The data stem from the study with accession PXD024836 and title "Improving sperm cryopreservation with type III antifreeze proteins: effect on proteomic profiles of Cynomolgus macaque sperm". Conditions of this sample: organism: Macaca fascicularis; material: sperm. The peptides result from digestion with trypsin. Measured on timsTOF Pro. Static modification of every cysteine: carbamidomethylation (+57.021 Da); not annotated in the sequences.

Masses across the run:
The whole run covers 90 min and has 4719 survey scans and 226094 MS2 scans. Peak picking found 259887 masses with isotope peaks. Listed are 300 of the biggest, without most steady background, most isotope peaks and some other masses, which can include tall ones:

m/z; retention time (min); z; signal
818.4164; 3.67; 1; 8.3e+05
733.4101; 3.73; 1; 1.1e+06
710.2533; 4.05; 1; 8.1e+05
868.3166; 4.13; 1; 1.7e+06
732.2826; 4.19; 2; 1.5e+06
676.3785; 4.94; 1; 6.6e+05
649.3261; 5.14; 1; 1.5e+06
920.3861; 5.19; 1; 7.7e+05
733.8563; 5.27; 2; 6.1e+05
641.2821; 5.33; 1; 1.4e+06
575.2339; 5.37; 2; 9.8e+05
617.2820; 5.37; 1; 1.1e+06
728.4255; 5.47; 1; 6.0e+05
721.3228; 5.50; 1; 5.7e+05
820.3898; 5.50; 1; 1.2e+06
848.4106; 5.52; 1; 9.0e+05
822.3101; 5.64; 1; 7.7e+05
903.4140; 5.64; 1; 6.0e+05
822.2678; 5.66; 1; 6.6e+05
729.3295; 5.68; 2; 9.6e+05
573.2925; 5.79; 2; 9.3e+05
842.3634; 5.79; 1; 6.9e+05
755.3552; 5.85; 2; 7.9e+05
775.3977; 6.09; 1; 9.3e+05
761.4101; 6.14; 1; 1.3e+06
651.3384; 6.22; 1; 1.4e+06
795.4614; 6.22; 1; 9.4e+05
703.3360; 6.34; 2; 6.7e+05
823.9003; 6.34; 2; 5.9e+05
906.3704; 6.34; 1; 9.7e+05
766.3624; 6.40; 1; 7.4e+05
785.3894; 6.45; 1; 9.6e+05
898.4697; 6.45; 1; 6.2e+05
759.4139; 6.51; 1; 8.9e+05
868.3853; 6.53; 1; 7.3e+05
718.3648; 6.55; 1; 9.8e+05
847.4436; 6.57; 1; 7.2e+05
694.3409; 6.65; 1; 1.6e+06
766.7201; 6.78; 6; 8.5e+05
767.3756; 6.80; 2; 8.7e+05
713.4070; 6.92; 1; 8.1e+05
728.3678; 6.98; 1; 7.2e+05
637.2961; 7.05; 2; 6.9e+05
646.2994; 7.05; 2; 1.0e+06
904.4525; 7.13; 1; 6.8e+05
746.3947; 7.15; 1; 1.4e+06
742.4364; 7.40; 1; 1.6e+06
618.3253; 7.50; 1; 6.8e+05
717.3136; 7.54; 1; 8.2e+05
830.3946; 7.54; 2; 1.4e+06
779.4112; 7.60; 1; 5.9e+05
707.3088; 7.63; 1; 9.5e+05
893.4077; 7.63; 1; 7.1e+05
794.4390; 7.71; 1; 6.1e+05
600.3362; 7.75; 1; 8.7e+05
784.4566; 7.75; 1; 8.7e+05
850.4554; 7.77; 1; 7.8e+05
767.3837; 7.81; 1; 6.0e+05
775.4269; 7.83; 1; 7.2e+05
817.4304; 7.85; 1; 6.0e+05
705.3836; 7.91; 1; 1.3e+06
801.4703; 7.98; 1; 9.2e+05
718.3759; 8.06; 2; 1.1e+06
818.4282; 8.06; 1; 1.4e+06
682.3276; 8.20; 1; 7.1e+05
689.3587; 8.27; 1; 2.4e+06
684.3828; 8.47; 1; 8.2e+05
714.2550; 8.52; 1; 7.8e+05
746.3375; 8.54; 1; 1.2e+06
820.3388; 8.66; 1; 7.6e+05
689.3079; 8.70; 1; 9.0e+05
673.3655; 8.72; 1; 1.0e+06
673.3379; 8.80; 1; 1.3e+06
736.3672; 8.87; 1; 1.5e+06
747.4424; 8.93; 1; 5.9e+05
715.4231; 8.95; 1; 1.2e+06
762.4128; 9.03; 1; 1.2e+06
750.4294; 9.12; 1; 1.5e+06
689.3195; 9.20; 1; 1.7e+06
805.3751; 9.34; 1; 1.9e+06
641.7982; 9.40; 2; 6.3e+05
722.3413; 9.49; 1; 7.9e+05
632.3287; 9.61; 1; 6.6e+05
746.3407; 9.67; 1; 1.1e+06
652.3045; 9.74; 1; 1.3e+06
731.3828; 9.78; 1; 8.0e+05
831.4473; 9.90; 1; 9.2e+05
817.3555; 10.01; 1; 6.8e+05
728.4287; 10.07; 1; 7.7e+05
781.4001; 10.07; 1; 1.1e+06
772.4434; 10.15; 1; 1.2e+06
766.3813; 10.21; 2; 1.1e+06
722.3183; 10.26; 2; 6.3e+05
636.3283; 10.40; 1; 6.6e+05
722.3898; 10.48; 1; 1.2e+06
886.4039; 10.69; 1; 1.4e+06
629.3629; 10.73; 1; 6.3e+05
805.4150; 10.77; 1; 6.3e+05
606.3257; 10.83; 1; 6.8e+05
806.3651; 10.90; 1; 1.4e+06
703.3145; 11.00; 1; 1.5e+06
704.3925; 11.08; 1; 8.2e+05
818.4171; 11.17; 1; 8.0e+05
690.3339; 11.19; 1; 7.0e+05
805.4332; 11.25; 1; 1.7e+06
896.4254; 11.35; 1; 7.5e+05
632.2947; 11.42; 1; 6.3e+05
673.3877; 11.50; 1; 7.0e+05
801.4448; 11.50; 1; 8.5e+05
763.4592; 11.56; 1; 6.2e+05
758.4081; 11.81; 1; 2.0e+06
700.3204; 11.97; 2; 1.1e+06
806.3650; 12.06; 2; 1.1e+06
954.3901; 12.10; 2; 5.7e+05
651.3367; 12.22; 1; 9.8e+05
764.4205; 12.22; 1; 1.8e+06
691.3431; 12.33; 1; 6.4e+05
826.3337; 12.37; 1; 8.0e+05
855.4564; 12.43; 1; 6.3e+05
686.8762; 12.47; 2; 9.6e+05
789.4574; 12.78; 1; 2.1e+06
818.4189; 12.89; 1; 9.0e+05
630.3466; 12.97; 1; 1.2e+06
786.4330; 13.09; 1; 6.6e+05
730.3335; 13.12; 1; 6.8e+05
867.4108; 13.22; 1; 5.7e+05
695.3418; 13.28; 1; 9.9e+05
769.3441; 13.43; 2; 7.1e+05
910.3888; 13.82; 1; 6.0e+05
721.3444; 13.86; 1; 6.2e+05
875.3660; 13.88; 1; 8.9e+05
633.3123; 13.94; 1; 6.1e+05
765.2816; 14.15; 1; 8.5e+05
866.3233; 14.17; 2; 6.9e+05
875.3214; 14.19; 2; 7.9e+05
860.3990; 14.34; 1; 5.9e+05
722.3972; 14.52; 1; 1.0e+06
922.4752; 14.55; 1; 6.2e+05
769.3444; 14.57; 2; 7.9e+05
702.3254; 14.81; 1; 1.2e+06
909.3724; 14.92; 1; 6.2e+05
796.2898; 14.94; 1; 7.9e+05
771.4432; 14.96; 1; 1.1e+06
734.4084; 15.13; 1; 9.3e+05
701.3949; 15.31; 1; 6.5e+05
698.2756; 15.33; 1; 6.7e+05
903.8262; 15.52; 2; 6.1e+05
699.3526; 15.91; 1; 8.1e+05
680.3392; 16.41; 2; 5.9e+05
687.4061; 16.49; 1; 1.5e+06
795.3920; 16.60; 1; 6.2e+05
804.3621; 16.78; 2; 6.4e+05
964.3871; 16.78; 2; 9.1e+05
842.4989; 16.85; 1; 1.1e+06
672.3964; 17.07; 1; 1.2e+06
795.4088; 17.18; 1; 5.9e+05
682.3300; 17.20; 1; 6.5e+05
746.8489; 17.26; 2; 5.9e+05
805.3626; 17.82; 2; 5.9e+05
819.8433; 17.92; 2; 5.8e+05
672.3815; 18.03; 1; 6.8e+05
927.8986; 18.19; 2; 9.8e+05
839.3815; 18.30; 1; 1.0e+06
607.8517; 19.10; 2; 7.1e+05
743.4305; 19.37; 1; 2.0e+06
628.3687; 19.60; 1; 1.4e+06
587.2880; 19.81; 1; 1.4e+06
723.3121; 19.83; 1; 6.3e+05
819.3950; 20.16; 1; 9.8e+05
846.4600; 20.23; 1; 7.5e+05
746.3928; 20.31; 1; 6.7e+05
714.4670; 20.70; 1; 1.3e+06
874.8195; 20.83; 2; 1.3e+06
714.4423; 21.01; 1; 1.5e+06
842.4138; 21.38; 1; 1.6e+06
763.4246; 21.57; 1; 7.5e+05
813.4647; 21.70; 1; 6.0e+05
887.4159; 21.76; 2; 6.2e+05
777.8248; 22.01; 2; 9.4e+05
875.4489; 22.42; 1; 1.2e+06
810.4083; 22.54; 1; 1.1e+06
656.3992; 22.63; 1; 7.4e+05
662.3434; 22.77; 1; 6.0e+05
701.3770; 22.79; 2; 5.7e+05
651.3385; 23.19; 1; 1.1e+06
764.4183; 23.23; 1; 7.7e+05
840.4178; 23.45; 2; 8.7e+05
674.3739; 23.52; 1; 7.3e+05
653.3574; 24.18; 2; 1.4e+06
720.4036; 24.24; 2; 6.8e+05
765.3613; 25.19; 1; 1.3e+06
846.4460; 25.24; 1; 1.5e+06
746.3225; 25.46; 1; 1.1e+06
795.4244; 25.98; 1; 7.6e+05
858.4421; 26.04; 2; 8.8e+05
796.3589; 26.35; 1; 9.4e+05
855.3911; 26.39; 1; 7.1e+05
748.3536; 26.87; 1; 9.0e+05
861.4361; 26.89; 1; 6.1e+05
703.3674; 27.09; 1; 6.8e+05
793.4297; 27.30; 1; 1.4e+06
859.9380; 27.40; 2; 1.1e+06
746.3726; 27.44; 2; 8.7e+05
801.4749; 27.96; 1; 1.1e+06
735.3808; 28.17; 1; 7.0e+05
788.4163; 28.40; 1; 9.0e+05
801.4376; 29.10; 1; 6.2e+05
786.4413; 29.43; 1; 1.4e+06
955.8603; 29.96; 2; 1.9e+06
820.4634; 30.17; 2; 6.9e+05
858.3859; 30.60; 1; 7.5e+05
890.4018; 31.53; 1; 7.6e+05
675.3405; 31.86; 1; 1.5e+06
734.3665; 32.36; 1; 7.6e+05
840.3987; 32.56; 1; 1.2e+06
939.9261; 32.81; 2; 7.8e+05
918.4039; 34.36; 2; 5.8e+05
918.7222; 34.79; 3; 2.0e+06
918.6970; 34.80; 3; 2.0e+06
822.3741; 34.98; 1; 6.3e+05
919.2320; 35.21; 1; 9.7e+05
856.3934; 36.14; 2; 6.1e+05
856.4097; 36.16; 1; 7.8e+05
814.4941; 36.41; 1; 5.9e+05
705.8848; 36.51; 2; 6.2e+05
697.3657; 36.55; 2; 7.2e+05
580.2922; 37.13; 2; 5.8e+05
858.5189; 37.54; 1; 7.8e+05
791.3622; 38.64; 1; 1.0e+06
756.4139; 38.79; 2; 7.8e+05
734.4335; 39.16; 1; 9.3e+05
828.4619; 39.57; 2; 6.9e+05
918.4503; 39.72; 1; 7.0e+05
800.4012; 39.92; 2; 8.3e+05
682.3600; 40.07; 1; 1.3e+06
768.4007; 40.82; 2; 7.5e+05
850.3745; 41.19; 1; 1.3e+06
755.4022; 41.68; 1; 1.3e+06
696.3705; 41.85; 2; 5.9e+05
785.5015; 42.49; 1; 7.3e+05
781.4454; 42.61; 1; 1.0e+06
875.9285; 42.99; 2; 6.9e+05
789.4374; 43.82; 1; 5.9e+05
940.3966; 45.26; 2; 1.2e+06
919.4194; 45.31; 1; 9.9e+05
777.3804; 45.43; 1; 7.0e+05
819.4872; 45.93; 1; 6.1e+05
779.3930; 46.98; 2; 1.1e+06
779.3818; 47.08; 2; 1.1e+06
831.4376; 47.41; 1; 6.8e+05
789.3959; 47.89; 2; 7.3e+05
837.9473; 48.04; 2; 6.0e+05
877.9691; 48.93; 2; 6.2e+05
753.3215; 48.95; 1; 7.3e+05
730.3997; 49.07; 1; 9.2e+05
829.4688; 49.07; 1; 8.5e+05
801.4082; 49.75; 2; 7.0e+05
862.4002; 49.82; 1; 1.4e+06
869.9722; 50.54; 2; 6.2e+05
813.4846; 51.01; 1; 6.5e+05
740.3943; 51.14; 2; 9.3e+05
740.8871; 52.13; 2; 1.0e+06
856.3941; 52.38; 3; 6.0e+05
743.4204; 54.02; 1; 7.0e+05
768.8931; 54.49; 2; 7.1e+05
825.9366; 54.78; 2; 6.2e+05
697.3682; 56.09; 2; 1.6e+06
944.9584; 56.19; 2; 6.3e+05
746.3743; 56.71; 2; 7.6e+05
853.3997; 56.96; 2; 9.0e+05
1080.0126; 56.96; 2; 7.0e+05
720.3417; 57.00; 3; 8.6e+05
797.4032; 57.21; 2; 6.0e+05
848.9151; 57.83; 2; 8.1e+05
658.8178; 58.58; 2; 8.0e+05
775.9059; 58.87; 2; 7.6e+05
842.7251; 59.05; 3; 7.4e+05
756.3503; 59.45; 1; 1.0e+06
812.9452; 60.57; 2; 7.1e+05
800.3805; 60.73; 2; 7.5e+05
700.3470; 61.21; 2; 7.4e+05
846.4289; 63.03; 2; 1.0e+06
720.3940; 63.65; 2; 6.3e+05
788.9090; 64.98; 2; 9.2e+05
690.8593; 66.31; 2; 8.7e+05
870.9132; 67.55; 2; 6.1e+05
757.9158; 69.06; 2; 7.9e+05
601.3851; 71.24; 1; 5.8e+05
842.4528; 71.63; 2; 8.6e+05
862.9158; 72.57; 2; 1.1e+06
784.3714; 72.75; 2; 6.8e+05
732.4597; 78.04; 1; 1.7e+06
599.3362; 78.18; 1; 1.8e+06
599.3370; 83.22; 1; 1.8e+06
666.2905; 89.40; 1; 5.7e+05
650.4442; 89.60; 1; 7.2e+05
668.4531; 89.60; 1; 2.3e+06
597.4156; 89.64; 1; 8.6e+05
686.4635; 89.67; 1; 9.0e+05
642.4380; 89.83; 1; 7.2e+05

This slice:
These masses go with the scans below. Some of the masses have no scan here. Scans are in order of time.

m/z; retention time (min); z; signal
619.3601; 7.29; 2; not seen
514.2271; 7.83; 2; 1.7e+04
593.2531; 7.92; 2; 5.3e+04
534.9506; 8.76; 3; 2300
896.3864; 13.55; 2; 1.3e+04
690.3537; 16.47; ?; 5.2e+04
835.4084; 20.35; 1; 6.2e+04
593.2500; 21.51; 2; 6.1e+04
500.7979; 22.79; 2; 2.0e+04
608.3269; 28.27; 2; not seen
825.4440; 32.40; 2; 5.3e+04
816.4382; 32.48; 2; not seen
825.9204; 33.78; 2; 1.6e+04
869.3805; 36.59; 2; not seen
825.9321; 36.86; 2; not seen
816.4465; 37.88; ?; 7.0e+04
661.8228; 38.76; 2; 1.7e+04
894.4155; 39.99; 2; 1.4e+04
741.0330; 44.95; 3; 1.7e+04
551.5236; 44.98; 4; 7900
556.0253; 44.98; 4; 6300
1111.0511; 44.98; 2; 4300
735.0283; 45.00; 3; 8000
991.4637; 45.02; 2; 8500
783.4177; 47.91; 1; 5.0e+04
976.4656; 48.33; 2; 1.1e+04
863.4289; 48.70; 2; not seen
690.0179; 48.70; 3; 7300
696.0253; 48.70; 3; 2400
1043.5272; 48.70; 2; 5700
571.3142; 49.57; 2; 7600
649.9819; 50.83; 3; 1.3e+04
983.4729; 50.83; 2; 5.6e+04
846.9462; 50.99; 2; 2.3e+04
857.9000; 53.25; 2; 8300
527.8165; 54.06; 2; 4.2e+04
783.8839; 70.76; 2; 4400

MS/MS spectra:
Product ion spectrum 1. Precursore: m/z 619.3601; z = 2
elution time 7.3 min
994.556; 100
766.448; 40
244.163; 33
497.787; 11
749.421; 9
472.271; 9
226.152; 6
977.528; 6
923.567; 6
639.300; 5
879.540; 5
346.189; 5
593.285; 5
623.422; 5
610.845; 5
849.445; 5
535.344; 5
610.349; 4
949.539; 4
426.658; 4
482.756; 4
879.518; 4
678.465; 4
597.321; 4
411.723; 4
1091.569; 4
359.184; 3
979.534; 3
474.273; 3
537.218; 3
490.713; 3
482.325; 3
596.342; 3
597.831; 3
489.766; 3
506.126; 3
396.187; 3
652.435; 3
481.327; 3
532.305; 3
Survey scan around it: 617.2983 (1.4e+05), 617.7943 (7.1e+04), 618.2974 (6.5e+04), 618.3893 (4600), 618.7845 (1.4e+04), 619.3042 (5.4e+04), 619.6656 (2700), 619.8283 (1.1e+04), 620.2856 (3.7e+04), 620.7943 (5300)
Rank 1: RKPVAVDLDPK
Posterior probability: 90%
Other possibilities: -
Annotation:
994.556,b9
766.448,b7
244.163,y2
497.787,b9^2
749.421,b7-NH3
472.271,y4
226.152,y2-H2O
977.528,b9-NH3
879.540,b8
610.845,precursor-NH3^2
610.349,precursor-H2O^2
532.305,y10-H2O^2

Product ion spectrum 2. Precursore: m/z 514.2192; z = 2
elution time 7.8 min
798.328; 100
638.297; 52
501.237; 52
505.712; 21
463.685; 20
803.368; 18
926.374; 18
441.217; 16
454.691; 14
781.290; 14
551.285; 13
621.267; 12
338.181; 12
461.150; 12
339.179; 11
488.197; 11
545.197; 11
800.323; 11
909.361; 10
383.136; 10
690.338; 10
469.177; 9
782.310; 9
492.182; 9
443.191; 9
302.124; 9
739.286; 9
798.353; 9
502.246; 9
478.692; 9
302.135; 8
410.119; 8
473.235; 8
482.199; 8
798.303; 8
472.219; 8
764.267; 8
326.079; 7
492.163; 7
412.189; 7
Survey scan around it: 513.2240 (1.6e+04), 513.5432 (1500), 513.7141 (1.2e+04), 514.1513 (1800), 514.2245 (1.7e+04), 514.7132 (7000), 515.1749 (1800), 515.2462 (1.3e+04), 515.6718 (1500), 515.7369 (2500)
Rank 1: TQCHYYR
Posterior probability: 95%
Other possibilities: -
Annotation:
798.328,y5
638.297,y4
501.237,y3
505.712,precursor-NH3^2
621.267,y4-NH3
338.181,y2
909.361,y6-NH3

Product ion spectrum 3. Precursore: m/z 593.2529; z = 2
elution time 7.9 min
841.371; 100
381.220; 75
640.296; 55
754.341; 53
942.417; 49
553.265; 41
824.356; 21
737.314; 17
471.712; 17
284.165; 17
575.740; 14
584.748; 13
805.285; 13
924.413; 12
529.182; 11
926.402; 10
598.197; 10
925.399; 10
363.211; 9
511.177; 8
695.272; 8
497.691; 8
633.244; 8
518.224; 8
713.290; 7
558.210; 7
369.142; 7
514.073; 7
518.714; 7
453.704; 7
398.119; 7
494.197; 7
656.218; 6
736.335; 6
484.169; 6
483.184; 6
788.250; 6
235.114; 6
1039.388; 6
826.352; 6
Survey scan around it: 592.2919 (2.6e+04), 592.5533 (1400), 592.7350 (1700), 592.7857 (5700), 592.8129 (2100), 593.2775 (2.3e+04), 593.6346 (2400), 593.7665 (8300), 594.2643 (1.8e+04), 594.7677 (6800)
Rank 1: GGETSNSGDPHK
Posterior probability: 99%
Other possibilities: -
Annotation:
841.371,y8
381.220,y3
640.296,y6
754.341,y7
942.417,y9
553.265,y5
737.314,y7-NH3
471.712,y9^2
284.165,y2
805.285,b9
924.413,y9-H2O
529.182,b6-NH3
926.402,y9-NH3 iso1
925.399,y9-NH3
363.211,y3-H2O
633.244,b7
736.335,y7-H2O
235.114,PH internal
1039.388,b11

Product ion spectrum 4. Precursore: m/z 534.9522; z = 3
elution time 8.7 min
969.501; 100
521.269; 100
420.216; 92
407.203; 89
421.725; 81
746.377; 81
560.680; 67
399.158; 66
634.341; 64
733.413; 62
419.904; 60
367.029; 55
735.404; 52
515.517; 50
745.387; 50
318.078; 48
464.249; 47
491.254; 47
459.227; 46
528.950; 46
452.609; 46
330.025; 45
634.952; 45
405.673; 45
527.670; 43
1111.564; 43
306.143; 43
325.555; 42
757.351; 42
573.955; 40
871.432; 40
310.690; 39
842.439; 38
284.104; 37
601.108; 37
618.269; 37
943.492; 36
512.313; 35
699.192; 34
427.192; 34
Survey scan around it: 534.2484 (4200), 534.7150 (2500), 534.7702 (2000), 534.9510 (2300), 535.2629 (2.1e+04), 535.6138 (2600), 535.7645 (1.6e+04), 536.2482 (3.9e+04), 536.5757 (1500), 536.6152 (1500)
Rank 1: IET[-18.0106]MREKVLTSSAR
Posterior probability: 15%
Other possibilities: IE[-18.0106]TMREKVLTSSAR (10%); IETMRE[-18.0106]KVLTSSAR (10%); another sequence or form (65%)
These differ only in where the modification sits.
Annotation for the leading candidate:
969.501,b8
521.269,y5
420.216,y4
634.341,y6
733.413,y7
745.387,y13^2
528.950,precursor-H2O^3

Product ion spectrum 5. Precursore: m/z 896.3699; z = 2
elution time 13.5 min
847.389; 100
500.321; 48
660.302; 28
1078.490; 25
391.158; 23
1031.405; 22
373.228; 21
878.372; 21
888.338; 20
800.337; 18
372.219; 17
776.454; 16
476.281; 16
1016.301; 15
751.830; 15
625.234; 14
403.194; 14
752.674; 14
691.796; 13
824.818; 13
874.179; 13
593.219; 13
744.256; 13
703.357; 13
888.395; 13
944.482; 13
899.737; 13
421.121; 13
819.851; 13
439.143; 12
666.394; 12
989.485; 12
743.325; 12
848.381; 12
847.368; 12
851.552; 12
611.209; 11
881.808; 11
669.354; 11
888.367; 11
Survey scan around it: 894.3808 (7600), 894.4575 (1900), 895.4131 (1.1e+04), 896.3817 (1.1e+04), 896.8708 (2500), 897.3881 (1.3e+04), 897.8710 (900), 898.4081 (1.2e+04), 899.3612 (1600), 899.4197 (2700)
Rank 1: SSDTES[+79.9663]EEALYKPGAK
Posterior probability: 15%
Other possibilities: S[+79.9663]SDTESEEALYKPGAK (10%); another sequence or form (75%)
These differ only in where the modification sits.
Annotation for the leading candidate:
847.389,precursor-H3PO4^2
500.321,y5
1031.405,b10-H3PO4
800.337,y14-H2O^2
372.219,y4
776.454,y7
476.281,ALYK internal
1016.301,b9
751.830,y13^2
743.325,y13-NH3^2

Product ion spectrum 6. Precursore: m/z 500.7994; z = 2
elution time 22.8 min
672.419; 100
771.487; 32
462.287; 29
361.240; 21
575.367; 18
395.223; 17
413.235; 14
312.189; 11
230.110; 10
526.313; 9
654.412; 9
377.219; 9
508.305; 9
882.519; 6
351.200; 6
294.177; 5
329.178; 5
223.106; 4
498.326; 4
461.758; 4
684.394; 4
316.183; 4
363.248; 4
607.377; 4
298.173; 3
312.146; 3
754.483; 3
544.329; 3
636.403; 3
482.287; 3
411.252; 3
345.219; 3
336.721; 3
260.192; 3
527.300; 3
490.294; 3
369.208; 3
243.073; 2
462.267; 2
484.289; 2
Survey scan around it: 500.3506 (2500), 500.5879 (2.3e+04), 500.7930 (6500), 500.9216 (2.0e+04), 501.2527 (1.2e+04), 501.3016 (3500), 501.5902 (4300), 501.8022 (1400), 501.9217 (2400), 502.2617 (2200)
Rank 1: TQVPLTTLK
Posterior probability: 99%
Other possibilities: -
Annotation:
672.419,y6
771.487,y7
462.287,y4
361.240,y3
575.367,y5
413.235,PLTT internal
312.189,PLT internal
230.110,b2
526.313,PLTTL internal
654.412,y6-H2O
882.519,y8-NH3
294.177,PLT-H2O internal
329.178,b3
316.183,LTT internal
298.173,LTT-H2O internal
411.252,VPLT internal
260.192,y2

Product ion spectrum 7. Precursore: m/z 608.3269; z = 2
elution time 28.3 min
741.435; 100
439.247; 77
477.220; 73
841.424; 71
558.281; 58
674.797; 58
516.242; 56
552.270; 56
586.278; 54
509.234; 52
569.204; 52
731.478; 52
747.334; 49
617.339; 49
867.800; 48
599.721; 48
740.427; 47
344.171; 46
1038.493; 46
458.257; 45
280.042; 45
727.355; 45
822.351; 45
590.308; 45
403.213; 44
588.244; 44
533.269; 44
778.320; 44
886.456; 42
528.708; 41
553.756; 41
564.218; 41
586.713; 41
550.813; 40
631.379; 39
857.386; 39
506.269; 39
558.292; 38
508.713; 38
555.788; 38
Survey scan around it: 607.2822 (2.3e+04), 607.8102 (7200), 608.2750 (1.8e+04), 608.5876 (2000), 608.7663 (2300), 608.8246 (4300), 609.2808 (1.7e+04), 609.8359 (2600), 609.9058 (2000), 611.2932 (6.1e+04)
Rank 1: DKDNIGDVVIK
Posterior probability: 45%
Other possibilities: another sequence or form (55%)
Annotation:
586.278,b5
550.813,y10^2
857.386,b8
558.292,a5

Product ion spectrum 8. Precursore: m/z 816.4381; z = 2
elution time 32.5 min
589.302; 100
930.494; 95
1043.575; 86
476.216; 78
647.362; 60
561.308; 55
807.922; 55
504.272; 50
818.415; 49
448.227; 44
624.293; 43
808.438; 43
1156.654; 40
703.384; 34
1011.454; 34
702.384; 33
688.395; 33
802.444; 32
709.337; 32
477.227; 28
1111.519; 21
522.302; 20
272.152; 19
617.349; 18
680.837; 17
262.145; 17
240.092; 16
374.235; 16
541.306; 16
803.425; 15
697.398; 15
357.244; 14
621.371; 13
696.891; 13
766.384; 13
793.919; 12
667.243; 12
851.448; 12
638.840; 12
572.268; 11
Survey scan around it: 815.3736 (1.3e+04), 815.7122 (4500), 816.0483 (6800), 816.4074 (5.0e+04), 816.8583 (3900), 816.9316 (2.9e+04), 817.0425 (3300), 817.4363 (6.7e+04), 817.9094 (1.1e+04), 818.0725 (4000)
Rank 1: [-18.0106]-EQVHLIQNAIIESR
Posterior probability: 70%
Other possibilities: another sequence or form (30%)
Annotation:
589.302,b5
930.494,y8
1043.575,y9
476.216,b4
647.362,y11^2
561.308,a5
807.922,precursor-NH3^2
504.272,y4
448.227,a4
1156.654,y10
702.384,b6
688.395,y6
802.444,y7
617.349,y5
262.145,y2
240.092,b2
697.398,y12^2 iso1
696.891,y12^2
638.840,y11-NH3^2
572.268,b5-NH3

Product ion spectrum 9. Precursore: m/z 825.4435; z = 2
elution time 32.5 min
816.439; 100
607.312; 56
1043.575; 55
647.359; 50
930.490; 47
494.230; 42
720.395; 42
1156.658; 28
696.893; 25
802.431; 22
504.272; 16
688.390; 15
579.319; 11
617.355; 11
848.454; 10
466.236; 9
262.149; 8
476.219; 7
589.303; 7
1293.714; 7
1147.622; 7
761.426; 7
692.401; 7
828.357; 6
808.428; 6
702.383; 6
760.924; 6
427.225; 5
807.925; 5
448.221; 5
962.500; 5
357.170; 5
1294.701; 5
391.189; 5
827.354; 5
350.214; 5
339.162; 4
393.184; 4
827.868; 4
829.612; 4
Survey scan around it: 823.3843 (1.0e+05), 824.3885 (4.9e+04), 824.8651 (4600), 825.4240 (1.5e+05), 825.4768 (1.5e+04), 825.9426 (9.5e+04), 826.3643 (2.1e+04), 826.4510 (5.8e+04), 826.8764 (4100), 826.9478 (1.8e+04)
Rank 1: EQVHLIQNAIIESR
Posterior probability: 99%
Other possibilities: -
Annotation:
816.439,precursor-H2O^2
607.312,b5
1043.575,y9
647.359,y11^2
930.490,y8
494.230,b4
720.395,b6
1156.658,y10
696.893,y12^2
802.431,y7
504.272,y4
688.390,y6
579.319,a5
617.355,y5
848.454,b7
466.236,a4
262.149,y2
476.219,b4-H2O
589.303,b5-H2O
1293.714,y11
761.426,y13^2 iso1
692.401,a6
702.383,b6-H2O
760.924,y13^2
427.225,IQNA internal
962.500,b8
357.170,b3
391.189,y3
350.214,VHL internal
339.162,b3-H2O

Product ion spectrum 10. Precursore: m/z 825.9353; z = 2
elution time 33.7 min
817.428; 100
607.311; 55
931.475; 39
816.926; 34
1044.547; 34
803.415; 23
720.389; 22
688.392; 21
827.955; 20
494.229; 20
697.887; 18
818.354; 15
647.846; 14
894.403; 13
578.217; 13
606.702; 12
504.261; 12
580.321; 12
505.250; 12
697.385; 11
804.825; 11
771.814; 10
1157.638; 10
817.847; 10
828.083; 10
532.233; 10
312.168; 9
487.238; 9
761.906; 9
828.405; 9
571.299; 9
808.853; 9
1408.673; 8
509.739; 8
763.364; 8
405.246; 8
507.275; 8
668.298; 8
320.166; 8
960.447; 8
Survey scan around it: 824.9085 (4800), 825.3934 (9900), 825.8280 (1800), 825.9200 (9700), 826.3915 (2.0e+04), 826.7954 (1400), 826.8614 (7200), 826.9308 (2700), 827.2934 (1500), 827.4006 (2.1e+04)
Compared with scan 9, this peptide measures about 0.98 Da heavier. Shared peaks include scan 9's b4, b5, b6 and y6. Shifted by that mass, divided by the ion's charge: that scan's y7 to 803.415, y8 to 931.475, y9 to 1044.547, y10 to 1157.638, y11^2 to 647.846.
Rank 1: EQVHLIQN[+0.9840]AIIESR
Posterior probability: 90%
Other possibilities: -
Annotation:
817.428,precursor-NH3^2
607.311,b5
931.475,y8
816.926,precursor-H2O^2
1044.547,y9
803.415,y7
720.389,b6
688.392,y6
494.229,b4
697.887,y12^2 iso1
647.846,y11^2
697.385,y12^2
1157.638,y10

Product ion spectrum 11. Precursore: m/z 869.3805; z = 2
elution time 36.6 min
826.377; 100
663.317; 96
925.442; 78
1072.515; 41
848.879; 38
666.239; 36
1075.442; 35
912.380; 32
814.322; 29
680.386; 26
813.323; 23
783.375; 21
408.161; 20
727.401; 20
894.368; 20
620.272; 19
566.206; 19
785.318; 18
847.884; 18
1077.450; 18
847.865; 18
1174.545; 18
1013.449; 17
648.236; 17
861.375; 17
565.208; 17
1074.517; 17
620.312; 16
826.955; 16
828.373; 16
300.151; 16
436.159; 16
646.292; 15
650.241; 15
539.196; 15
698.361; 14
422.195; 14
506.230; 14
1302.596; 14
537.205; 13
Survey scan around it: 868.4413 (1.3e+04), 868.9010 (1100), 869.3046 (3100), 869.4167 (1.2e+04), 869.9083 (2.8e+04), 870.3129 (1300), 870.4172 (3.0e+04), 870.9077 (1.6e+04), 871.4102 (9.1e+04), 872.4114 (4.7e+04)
Rank 1: AGFCETFVYGGCK[+43.0058]AK
Posterior probability: 40%
Other possibilities: another sequence or form (60%)
Annotation:
826.377,y7
663.317,y6
925.442,y8
1072.515,y9
666.239,b6
1075.442,b9
912.380,b8
813.323,b7
894.368,b8-H2O
785.318,a7
648.236,b6-H2O
565.208,b5
436.159,b4
646.292,y6-NH3
1302.596,y11
537.205,a5

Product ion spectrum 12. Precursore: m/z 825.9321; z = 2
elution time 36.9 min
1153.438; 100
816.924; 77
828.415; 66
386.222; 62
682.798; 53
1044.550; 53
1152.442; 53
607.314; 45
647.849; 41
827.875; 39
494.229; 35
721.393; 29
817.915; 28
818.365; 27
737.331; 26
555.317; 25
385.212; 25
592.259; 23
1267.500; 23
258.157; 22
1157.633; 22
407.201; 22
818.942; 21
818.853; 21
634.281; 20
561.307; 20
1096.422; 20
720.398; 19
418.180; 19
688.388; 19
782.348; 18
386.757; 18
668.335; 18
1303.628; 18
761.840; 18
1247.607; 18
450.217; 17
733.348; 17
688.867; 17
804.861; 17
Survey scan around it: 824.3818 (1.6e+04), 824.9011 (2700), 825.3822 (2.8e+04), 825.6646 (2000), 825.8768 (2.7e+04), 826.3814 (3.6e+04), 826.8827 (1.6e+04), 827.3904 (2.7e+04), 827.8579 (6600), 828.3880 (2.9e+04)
Same precursor as scan 10, but 3 min later. The peaks in common include scan 10's b4, b5, b6, y6, y9, y10 and y11^2.
Rank 1: EQVHLIQN[+0.9840]AIIESR
Posterior probability: 55%
Other possibilities: EQVHLIQ[+0.9840]NAIIESR (15%); another sequence or form (30%)
These differ only in where the modification sits.
Annotation for the leading candidate:
816.924,precursor-H2O^2
1044.550,y9
607.314,b5
647.849,y11^2
494.229,b4
1157.633,y10
720.398,b6
688.388,y6
688.867,y12-NH3^2

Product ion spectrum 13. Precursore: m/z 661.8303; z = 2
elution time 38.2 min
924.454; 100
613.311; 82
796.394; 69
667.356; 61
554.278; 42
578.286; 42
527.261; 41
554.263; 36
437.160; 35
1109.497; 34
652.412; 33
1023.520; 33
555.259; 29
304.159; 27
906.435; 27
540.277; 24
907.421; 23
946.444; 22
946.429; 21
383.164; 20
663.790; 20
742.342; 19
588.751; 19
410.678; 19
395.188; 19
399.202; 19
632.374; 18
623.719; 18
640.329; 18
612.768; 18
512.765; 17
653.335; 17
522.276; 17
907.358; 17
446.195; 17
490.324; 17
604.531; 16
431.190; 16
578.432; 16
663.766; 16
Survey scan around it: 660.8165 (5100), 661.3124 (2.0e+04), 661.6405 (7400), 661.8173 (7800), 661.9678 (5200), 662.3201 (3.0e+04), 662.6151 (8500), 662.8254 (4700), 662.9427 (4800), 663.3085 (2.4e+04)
Rank 1: PAMVQELHQGGR
Posterior probability: 99%
Other possibilities: -
Annotation:
924.454,y8
613.311,y11^2
796.394,y7
667.356,y6
554.278,y5
527.261,b5
1023.520,y9
906.435,b8
907.421,y8-NH3
399.202,b4

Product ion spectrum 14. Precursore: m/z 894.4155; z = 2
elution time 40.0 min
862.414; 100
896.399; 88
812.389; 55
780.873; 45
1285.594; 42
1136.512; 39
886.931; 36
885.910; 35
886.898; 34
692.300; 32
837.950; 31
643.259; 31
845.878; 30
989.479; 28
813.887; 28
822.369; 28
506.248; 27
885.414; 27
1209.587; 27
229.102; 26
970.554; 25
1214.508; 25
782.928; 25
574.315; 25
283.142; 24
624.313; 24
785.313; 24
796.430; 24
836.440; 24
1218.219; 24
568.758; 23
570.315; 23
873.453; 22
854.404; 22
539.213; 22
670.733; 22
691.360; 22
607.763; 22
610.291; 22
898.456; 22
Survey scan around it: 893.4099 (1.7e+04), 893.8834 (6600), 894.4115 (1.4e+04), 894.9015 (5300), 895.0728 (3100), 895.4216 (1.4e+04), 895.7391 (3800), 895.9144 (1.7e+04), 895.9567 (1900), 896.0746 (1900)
Rank 1: PMLYFM[+15.9949]GDKDGQLEK
Posterior probability: 30%
Other possibilities: another sequence or form (70%)
Annotation:
862.414,precursor-CH4SO^2
1136.512,y10
885.910,precursor-NH3^2
845.878,y14^2
989.479,y9
813.887,y14-CH4SO^2
885.414,precursor-H2O^2
229.102,b2
1214.508,b10
574.315,y5
568.758,y10^2
607.763,b10^2

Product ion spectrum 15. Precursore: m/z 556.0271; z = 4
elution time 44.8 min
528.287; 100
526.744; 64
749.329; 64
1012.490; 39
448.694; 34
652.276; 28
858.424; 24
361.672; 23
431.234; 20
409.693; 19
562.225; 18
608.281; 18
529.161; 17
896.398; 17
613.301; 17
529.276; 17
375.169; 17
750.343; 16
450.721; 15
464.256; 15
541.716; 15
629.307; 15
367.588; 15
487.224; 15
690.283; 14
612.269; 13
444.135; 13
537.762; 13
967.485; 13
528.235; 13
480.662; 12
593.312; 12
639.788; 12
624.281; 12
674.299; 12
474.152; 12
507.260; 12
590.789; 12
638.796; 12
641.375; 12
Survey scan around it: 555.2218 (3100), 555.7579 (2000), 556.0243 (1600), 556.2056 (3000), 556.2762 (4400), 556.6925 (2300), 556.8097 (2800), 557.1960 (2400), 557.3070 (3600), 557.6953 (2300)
Rank 1: ITPPISCGHFVGPGCLPHFK
Posterior probability: 90%
Other possibilities: -
Annotation:
528.287,y4
1012.490,y9
652.276,PISCGH internal
858.424,y7
431.234,y3
641.375,y5

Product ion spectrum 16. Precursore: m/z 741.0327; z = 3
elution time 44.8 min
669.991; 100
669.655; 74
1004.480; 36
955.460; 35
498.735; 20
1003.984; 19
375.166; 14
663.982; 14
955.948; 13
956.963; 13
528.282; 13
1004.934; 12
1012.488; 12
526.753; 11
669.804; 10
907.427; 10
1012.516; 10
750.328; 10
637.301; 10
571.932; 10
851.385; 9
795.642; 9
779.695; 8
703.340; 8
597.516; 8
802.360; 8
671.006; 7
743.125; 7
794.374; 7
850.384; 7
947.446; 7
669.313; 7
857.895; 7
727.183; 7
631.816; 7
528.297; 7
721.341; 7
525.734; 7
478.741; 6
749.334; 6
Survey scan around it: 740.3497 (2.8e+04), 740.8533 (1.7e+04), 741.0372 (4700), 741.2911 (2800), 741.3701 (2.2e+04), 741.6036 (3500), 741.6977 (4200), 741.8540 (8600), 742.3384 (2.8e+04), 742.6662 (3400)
Rank 1: ITPPISCGHFVGPGCLPHFK
Posterior probability: 90%
Other possibilities: -
Annotation:
669.991,y18^3 iso1
669.655,y18^3
1004.480,y18^2 iso1
955.460,y17^2
1003.984,y18^2
1012.516,y9
703.340,y19^3
850.384,y15^2
528.297,y4

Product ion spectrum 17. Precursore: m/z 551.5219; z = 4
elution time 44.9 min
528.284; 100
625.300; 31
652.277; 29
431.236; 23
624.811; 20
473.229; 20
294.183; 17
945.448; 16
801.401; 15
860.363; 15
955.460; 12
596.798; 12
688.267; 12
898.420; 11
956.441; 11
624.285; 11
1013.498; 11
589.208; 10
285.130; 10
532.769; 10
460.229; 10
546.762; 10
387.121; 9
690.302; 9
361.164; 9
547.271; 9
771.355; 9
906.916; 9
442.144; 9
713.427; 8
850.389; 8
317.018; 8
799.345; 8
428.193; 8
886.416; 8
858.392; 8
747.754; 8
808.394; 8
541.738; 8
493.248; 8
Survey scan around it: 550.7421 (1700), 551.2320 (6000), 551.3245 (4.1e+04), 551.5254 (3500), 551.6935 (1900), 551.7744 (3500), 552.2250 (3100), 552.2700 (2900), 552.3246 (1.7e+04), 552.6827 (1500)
Rank 1: IT[-18.0106]PPISCGHFVGPGCLPHFK
Posterior probability: 80%
Other possibilities: another sequence or form (20%)
Annotation:
528.284,y4
652.277,PISCGH internal
431.236,y3
624.811,b12^2
473.229,b9^2
294.183,b3
945.448,b9
801.401,y6
955.460,b18^2
898.420,y16-NH3^2
285.130,HF internal
546.762,b10^2
547.271,precursor-NH3^4
906.916,y16^2
442.144,SCGH internal
850.389,y15^2
428.193,PGCL internal
808.394,b8

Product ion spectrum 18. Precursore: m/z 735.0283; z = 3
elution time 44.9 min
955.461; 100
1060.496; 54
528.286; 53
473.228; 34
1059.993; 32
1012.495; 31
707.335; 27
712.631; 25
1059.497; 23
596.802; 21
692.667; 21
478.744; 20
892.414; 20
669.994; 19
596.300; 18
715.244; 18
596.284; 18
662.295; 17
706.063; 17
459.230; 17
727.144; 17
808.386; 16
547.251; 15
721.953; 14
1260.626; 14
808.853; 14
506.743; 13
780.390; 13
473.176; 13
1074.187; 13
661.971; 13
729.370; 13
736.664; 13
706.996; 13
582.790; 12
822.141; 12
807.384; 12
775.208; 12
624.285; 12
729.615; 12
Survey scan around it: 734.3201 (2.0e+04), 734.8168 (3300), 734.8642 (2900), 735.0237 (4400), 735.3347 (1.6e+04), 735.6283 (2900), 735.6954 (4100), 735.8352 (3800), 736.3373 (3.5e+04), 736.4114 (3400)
Rank 1: IT[-18.0106]PPISCGHFVGPGCLPHFK
Posterior probability: 20%
Other possibilities: ITPPIS[-18.0106]CGHFVGPGCLPHFK (15%); another sequence or form (65%)
These differ only in where the modification sits.
Annotation for the leading candidate:
955.461,b18^2
528.286,y4
473.228,b9^2
1012.495,y9
596.802,b11^2 iso1
596.300,b11^2
808.386,b8
506.743,y9^2
729.370,precursor-NH3^3

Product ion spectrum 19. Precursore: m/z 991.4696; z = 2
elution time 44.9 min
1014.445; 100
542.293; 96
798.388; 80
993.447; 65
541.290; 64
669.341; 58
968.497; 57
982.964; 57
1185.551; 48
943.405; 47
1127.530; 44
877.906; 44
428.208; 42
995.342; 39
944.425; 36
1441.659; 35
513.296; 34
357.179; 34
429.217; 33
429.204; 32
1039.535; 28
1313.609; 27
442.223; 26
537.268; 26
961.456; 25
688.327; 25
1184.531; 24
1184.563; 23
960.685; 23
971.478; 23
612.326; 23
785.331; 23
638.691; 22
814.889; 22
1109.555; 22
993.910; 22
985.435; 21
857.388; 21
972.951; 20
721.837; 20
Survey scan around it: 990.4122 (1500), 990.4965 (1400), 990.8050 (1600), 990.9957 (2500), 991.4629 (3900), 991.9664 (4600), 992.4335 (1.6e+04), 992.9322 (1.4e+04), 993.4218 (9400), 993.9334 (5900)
Rank 1: VQEAIQEGIASATM[+15.9949]FDGAK
Posterior probability: 99%
Other possibilities: -
Annotation:
1014.445,y10
798.388,b7
541.290,b5
669.341,b6
968.497,b9
982.964,precursor-NH3^2
943.405,y9
1127.530,y11
877.906,y17^2
428.208,b4
1441.659,y14
513.296,a5
357.179,b3
1039.535,b10
1313.609,y13
442.223,QEAI internal
537.268,y5
1184.563,y12
785.331,y7
1109.555,b11-NH3

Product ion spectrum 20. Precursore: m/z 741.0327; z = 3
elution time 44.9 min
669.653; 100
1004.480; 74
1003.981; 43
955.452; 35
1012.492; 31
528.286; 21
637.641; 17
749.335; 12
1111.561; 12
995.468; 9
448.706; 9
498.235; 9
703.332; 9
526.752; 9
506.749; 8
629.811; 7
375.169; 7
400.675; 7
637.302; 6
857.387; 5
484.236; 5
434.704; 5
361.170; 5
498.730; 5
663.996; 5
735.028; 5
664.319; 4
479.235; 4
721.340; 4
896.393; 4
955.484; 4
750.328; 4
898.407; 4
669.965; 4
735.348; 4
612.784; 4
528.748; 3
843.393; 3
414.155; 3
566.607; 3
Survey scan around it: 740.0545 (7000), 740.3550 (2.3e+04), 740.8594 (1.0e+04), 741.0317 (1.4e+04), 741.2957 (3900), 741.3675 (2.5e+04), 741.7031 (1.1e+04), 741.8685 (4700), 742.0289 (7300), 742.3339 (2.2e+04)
Same precursor as scan 16 and at about the same time. Shared peaks include that scan's y4, y17^2, y18^2, y18^3 and y19^3.
Rank 1: ITPPISCGHFVGPGCLPHFK
Posterior probability: 90%
Other possibilities: -
Annotation:
669.653,y18^3
1004.480,y18^2 iso1
1003.981,y18^2
955.452,y17^2
1012.492,y9
528.286,y4
1111.561,y10
995.468,y9-NH3
498.235,y9-NH3^2
703.332,y19^3
506.749,y9^2
629.811,y11^2
637.302,y17^3
735.028,precursor-H2O^3
898.407,y16-NH3^2
735.348,precursor-NH3^3

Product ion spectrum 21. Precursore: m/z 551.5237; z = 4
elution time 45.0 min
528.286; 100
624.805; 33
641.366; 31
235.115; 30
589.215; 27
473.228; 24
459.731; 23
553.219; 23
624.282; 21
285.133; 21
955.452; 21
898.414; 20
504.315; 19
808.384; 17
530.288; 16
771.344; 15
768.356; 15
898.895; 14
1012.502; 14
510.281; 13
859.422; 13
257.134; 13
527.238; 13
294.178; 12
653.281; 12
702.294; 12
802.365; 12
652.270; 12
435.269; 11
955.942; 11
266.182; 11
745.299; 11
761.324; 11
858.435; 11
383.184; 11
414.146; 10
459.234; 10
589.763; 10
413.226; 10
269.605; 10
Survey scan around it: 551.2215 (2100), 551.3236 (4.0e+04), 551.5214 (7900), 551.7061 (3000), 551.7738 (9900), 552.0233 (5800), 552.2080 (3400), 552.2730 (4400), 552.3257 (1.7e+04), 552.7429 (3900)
Rank 1: IT[-18.0106]PPISCGHFVGPGCLPHFK
Posterior probability: 35%
Other possibilities: another sequence or form (65%)
Annotation:
528.286,y4
624.805,b12^2
641.366,y5
235.115,PH internal
473.228,b9^2
285.133,HF internal
955.452,b18^2
898.414,y16-NH3^2
504.315,b5
808.384,b8
1012.502,y9
257.134,HF-CO internal
294.178,b3
266.182,a3
413.226,y3-H2O

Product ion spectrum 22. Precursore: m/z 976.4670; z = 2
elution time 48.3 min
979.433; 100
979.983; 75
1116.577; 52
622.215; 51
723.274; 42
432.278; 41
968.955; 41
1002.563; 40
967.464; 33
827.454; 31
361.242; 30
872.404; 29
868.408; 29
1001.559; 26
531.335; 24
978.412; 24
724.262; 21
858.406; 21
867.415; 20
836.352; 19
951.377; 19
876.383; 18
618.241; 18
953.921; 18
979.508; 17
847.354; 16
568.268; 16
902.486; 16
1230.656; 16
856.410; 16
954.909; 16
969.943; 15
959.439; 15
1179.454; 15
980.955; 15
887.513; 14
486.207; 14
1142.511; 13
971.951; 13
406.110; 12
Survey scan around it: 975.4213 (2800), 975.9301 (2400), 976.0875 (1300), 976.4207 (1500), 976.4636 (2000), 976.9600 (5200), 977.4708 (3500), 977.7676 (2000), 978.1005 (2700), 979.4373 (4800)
Rank 1: AFQCDTLDNNEIVATIK
Posterior probability: 99%
Other possibilities: -
Annotation:
1116.577,y10
622.215,b5
723.274,b6
432.278,y4
967.464,precursor-H2O^2
361.242,y3
1001.559,y9
858.406,y15-H2O^2
867.415,y15^2
836.352,b7
951.377,b8
1179.454,b10
887.513,y8

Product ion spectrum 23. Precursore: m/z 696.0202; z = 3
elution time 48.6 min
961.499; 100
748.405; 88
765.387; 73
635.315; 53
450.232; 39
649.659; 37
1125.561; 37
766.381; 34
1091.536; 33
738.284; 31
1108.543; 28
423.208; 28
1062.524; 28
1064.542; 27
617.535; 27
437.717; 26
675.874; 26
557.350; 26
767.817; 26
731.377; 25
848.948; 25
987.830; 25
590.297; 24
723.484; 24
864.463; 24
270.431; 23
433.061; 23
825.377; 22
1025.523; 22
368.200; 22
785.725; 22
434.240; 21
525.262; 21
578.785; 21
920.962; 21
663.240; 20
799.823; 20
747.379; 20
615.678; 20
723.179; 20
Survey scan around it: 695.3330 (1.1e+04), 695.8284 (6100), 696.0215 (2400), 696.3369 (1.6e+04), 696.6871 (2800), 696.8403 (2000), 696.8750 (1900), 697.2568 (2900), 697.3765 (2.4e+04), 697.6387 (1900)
Rank 1: NAVHVNLFETPVEAQYVR
Posterior probability: 90%
Other possibilities: -
Annotation:
961.499,y8
748.405,b7
765.387,y6
635.315,b6
1125.561,b10
1108.543,b10-NH3
731.377,b7-NH3
864.463,y7
525.262,PVEAQ internal
747.379,y6-H2O

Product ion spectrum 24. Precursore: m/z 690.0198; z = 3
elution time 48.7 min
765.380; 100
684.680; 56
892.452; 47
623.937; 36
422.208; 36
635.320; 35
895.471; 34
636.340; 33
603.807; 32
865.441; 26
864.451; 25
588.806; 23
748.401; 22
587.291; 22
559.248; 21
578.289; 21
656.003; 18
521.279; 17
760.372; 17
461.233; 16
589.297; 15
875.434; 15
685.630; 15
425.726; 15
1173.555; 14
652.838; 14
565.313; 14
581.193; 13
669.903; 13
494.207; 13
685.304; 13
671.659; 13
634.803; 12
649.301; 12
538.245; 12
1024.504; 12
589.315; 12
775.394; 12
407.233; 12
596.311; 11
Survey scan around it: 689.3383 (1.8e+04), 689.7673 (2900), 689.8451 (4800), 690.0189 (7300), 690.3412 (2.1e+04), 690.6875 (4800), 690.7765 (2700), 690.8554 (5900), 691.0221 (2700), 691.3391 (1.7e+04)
Relative to scan 23, this peptide measures about 18.00 Da lighter. The peaks in common include scan 23's b6, b7, y6 and y7.
Rank 1: NAVHVNLFET[-18.0106]PVEAQYVR
Posterior probability: 80%
Other possibilities: NAVHVNLFE[-18.0106]TPVEAQYVR (5%)
These differ only in where the modification sits.
Annotation for the leading candidate:
765.380,y6
892.452,y15^2
422.208,b4
635.320,b6
895.471,b8
636.340,y5
864.451,y7
748.401,b7
587.291,y10^2
578.289,y10-H2O^2
521.279,b5
1024.504,b9
407.233,AVHV internal

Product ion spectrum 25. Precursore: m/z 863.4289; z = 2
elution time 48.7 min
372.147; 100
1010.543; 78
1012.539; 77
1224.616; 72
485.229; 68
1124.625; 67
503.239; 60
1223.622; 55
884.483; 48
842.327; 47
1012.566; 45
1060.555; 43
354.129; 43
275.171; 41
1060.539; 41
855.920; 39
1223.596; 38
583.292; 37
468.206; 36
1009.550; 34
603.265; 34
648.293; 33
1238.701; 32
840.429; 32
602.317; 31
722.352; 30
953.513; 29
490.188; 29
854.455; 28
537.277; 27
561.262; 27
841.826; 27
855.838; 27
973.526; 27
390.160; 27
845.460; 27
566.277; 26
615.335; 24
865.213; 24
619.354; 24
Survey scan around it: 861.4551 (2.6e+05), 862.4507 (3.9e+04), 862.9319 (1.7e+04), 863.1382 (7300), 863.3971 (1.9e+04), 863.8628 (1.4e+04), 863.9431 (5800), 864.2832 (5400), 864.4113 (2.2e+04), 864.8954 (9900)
Rank 1: SQSSIYSQTENLIAGK
Posterior probability: 90%
Other possibilities: -
Annotation:
372.147,b4-H2O
1224.616,y11 iso1
485.229,b5-H2O
503.239,b5
1223.622,y11
1060.555,y10
275.171,y3
648.293,b6-H2O
973.526,y9
390.160,b4
845.460,y8

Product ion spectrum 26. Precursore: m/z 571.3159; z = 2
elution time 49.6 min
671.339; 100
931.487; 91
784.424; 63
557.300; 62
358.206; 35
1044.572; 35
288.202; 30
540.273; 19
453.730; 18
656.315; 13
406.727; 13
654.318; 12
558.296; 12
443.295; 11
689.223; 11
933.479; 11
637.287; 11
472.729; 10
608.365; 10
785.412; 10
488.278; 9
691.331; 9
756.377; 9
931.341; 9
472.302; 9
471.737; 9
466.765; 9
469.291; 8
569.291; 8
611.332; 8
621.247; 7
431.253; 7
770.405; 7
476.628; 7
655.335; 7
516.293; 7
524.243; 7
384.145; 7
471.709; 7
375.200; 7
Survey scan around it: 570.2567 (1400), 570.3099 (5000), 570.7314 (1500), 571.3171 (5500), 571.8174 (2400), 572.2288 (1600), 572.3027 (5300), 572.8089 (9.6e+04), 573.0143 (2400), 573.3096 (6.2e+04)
Rank 1: PLFLNPGDLR
Posterior probability: 99%
Other possibilities: -
Annotation:
671.339,y6
931.487,y8
784.424,y7
557.300,y5
358.206,b3
1044.572,y9
288.202,y2
540.273,y5-NH3
654.318,y6-NH3
488.278,LFLN internal
384.145,NPGD internal
375.200,FLN internal

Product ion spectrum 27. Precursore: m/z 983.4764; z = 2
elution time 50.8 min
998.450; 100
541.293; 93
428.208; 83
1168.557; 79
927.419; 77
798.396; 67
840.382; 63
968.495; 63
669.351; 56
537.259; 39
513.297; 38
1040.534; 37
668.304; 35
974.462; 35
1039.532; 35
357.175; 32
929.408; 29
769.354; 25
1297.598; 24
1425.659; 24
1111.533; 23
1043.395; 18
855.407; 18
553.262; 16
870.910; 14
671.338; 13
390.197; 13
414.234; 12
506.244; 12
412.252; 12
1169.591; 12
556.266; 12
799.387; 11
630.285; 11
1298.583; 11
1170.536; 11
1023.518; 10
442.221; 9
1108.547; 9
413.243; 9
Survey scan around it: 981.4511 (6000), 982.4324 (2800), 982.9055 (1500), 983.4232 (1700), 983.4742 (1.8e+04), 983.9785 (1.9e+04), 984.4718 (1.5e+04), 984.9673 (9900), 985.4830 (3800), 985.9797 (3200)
Relative to scan 19, the neutral mass is about 15.99 Da lighter. Recurring here: scan 19's b3, b4, b5, b6, b7, b9, b10 and y5. Shifted by that mass: scan 19's y7 to 769.354, y9 to 927.419, y10 to 998.450, y11 to 1111.533, y12 to 1168.557.
Rank 1: VQEAIQEGIASATMFDGAK
Posterior probability: 99%
Other possibilities: -
Annotation:
998.450,y10
541.293,b5
428.208,b4
1168.557,y12
927.419,y9
798.396,b7
840.382,y8
968.495,b9
669.351,b6
537.259,y5
513.297,a5
1040.534,b10 iso1
668.304,y6
974.462,precursor-H2O^2
1039.532,b10
357.175,b3
769.354,y7
1297.598,y13
1425.659,y14
1111.533,y11
855.407,b8
390.197,y4
556.266,y11^2
1108.547,b11-H2O

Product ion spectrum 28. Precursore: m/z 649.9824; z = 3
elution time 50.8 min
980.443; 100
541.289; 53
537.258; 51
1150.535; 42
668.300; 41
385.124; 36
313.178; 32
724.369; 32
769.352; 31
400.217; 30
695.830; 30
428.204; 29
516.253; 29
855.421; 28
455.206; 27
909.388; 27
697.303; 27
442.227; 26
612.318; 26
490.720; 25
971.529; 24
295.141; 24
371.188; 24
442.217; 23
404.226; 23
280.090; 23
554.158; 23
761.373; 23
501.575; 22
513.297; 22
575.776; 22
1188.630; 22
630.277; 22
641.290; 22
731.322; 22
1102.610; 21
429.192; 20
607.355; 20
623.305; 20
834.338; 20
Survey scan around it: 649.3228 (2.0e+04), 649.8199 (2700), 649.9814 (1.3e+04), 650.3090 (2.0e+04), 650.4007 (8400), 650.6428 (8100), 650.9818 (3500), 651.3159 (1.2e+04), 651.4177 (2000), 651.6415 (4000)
Rank 1: VQEAIQEGIAS[-18.0106]ATMFDGAK
Posterior probability: 35%
Other possibilities: another sequence or form (65%)
Annotation:
980.443,y10
541.289,b5
537.258,y5
1150.535,y12
668.300,y6
769.352,y7
400.217,a4
695.830,y14-NH3^2
428.204,b4
855.421,b8
455.206,y9^2
909.388,y9
442.227,QEAI internal
490.720,y10^2
371.188,IQE internal
513.297,a5
575.776,y12^2

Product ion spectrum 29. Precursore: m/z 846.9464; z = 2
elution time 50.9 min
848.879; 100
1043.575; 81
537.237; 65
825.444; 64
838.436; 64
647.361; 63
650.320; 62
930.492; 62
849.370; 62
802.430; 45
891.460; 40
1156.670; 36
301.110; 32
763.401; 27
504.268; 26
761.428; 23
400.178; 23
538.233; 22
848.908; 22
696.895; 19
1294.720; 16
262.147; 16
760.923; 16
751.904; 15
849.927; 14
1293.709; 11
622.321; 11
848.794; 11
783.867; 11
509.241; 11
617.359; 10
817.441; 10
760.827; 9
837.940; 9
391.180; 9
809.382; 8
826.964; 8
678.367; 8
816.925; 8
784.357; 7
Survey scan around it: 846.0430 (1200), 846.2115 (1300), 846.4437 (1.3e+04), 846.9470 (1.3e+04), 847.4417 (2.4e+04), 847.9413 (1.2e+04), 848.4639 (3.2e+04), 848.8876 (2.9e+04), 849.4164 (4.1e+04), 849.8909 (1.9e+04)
Against scan 9, this peptide measures about 43.01 Da heavier. Shared peaks include that scan's y5, y7, y8, y9, y11, y11^2, y12^2 and y13^2. Moved by the same mass: scan 9's b3 to 400.178, b4 to 537.237, b5 to 650.320, b6 to 763.401, b7 to 891.460.
Rank 1: [+43.0058]-EQVHLIQNAIIESR
Posterior probability: 90%
Other possibilities: -
Annotation:
1043.575,y9
537.237,b4
838.436,precursor-NH3^2
647.361,y11^2
650.320,b5
930.492,y8
802.430,y7
891.460,b7
301.110,b2
763.401,b6
504.268,y4
761.428,y13^2 iso1
400.178,b3
696.895,y12^2
1294.720,y11 iso1
262.147,y2
760.923,y13^2
1293.709,y11
622.321,a5
509.241,a4
617.359,y5
837.940,precursor-H2O^2

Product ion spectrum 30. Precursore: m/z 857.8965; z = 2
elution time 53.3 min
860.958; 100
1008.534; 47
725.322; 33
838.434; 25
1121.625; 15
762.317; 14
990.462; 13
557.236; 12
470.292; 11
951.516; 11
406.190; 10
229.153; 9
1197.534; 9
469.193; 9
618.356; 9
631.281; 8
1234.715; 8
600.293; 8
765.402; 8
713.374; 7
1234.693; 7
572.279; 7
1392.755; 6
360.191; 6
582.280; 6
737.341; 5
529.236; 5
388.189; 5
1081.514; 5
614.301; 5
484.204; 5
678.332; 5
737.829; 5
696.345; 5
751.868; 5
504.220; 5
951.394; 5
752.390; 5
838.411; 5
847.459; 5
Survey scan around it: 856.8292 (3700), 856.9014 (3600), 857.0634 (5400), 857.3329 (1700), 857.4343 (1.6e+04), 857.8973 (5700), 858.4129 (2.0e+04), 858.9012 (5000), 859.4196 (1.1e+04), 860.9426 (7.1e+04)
Rank 1: VMDPNPAPNQYQMPL
Posterior probability: 75%
Other possibilities: another sequence or form (25%)
Annotation:
725.322,b7
990.462,y8
557.236,b5
229.153,y2
360.191,y3
529.236,a5

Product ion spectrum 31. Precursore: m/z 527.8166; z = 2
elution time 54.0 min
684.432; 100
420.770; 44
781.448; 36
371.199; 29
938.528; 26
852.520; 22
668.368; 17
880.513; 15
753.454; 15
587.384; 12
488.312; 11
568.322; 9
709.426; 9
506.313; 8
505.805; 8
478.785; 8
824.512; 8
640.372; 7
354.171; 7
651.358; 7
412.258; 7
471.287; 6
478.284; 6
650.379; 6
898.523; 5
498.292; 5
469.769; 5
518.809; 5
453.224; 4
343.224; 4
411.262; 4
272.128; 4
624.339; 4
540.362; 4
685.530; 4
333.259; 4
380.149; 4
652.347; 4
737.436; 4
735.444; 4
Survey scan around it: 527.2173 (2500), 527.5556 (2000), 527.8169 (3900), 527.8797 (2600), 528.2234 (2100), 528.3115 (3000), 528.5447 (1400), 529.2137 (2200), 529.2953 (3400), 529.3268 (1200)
Rank 1: VDRPVTLVR
Posterior probability: 99%
Other possibilities: -
Annotation:
684.432,y6
420.770,y7^2
781.448,b7
371.199,b3
938.528,y8-NH3
852.520,a8
668.368,b6
880.513,b8
753.454,a7
587.384,y5
488.312,y4
640.372,a6
354.171,b3-NH3
412.258,y7-NH3^2
471.287,y4-NH3
478.284,y8^2
469.769,y8-NH3^2
518.809,precursor-H2O^2

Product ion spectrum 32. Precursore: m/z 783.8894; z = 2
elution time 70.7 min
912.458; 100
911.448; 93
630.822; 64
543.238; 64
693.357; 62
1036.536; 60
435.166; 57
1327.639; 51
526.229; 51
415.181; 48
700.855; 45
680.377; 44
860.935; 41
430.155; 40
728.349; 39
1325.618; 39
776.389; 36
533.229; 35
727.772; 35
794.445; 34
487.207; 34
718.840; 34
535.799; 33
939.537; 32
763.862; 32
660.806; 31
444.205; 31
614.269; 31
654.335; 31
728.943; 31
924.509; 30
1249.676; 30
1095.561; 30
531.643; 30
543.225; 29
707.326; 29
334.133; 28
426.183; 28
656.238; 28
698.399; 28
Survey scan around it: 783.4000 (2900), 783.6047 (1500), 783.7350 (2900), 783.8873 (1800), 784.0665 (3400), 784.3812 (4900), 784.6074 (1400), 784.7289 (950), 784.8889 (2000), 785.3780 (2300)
Rank 1: LQDDALAFEEFLR
Posterior probability: 90%
Other possibilities: -
Annotation:
912.458,y7 iso1
911.448,y7
543.238,b5
693.357,y5
1325.618,y11
718.840,y12-NH3^2

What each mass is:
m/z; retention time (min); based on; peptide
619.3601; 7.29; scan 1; RKPVAVDLDPK
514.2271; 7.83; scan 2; TQCHYYR
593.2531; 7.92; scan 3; GGETSNSGDPHK
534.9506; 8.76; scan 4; IET[-18.0106]MREKVLTSSAR (only a guess)
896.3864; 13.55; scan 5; SSDTES[+79.9663]EEALYKPGAK (only a guess)
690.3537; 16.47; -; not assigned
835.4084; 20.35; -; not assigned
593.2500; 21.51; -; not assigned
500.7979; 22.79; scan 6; TQVPLTTLK
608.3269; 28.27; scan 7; DKDNIGDVVIK (only a guess)
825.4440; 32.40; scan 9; EQVHLIQNAIIESR
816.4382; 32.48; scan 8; [-18.0106]-EQVHLIQNAIIESR (uncertain)
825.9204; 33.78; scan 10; EQVHLIQN[+0.9840]AIIESR
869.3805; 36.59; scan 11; AGFCETFVYGGCK[+43.0058]AK (only a guess)
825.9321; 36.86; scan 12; EQVHLIQN[+0.9840]AIIESR (uncertain)
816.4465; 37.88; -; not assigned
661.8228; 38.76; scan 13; PAMVQELHQGGR
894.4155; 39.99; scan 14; PMLYFM[+15.9949]GDKDGQLEK (only a guess)
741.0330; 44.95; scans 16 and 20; ITPPISCGHFVGPGCLPHFK
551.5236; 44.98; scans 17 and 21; IT[-18.0106]PPISCGHFVGPGCLPHFK (uncertain)
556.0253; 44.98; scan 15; ITPPISCGHFVGPGCLPHFK
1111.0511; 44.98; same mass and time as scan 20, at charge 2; ITPPISCGHFVGPGCLPHFK
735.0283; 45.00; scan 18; IT[-18.0106]PPISCGHFVGPGCLPHFK (only a guess)
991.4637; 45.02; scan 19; VQEAIQEGIASATM[+15.9949]FDGAK
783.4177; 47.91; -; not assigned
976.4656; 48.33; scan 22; AFQCDTLDNNEIVATIK
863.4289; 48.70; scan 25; SQSSIYSQTENLIAGK
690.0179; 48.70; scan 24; NAVHVNLFET[-18.0106]PVEAQYVR (site uncertain)
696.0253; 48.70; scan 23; NAVHVNLFETPVEAQYVR
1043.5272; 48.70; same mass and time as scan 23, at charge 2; NAVHVNLFETPVEAQYVR
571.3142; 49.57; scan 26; PLFLNPGDLR
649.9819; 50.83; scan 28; VQEAIQEGIAS[-18.0106]ATMFDGAK (only a guess)
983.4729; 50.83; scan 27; VQEAIQEGIASATMFDGAK
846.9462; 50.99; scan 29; [+43.0058]-EQVHLIQNAIIESR
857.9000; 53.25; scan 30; VMDPNPAPNQYQMPL (uncertain)
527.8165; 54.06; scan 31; VDRPVTLVR
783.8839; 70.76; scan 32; LQDDALAFEEFLR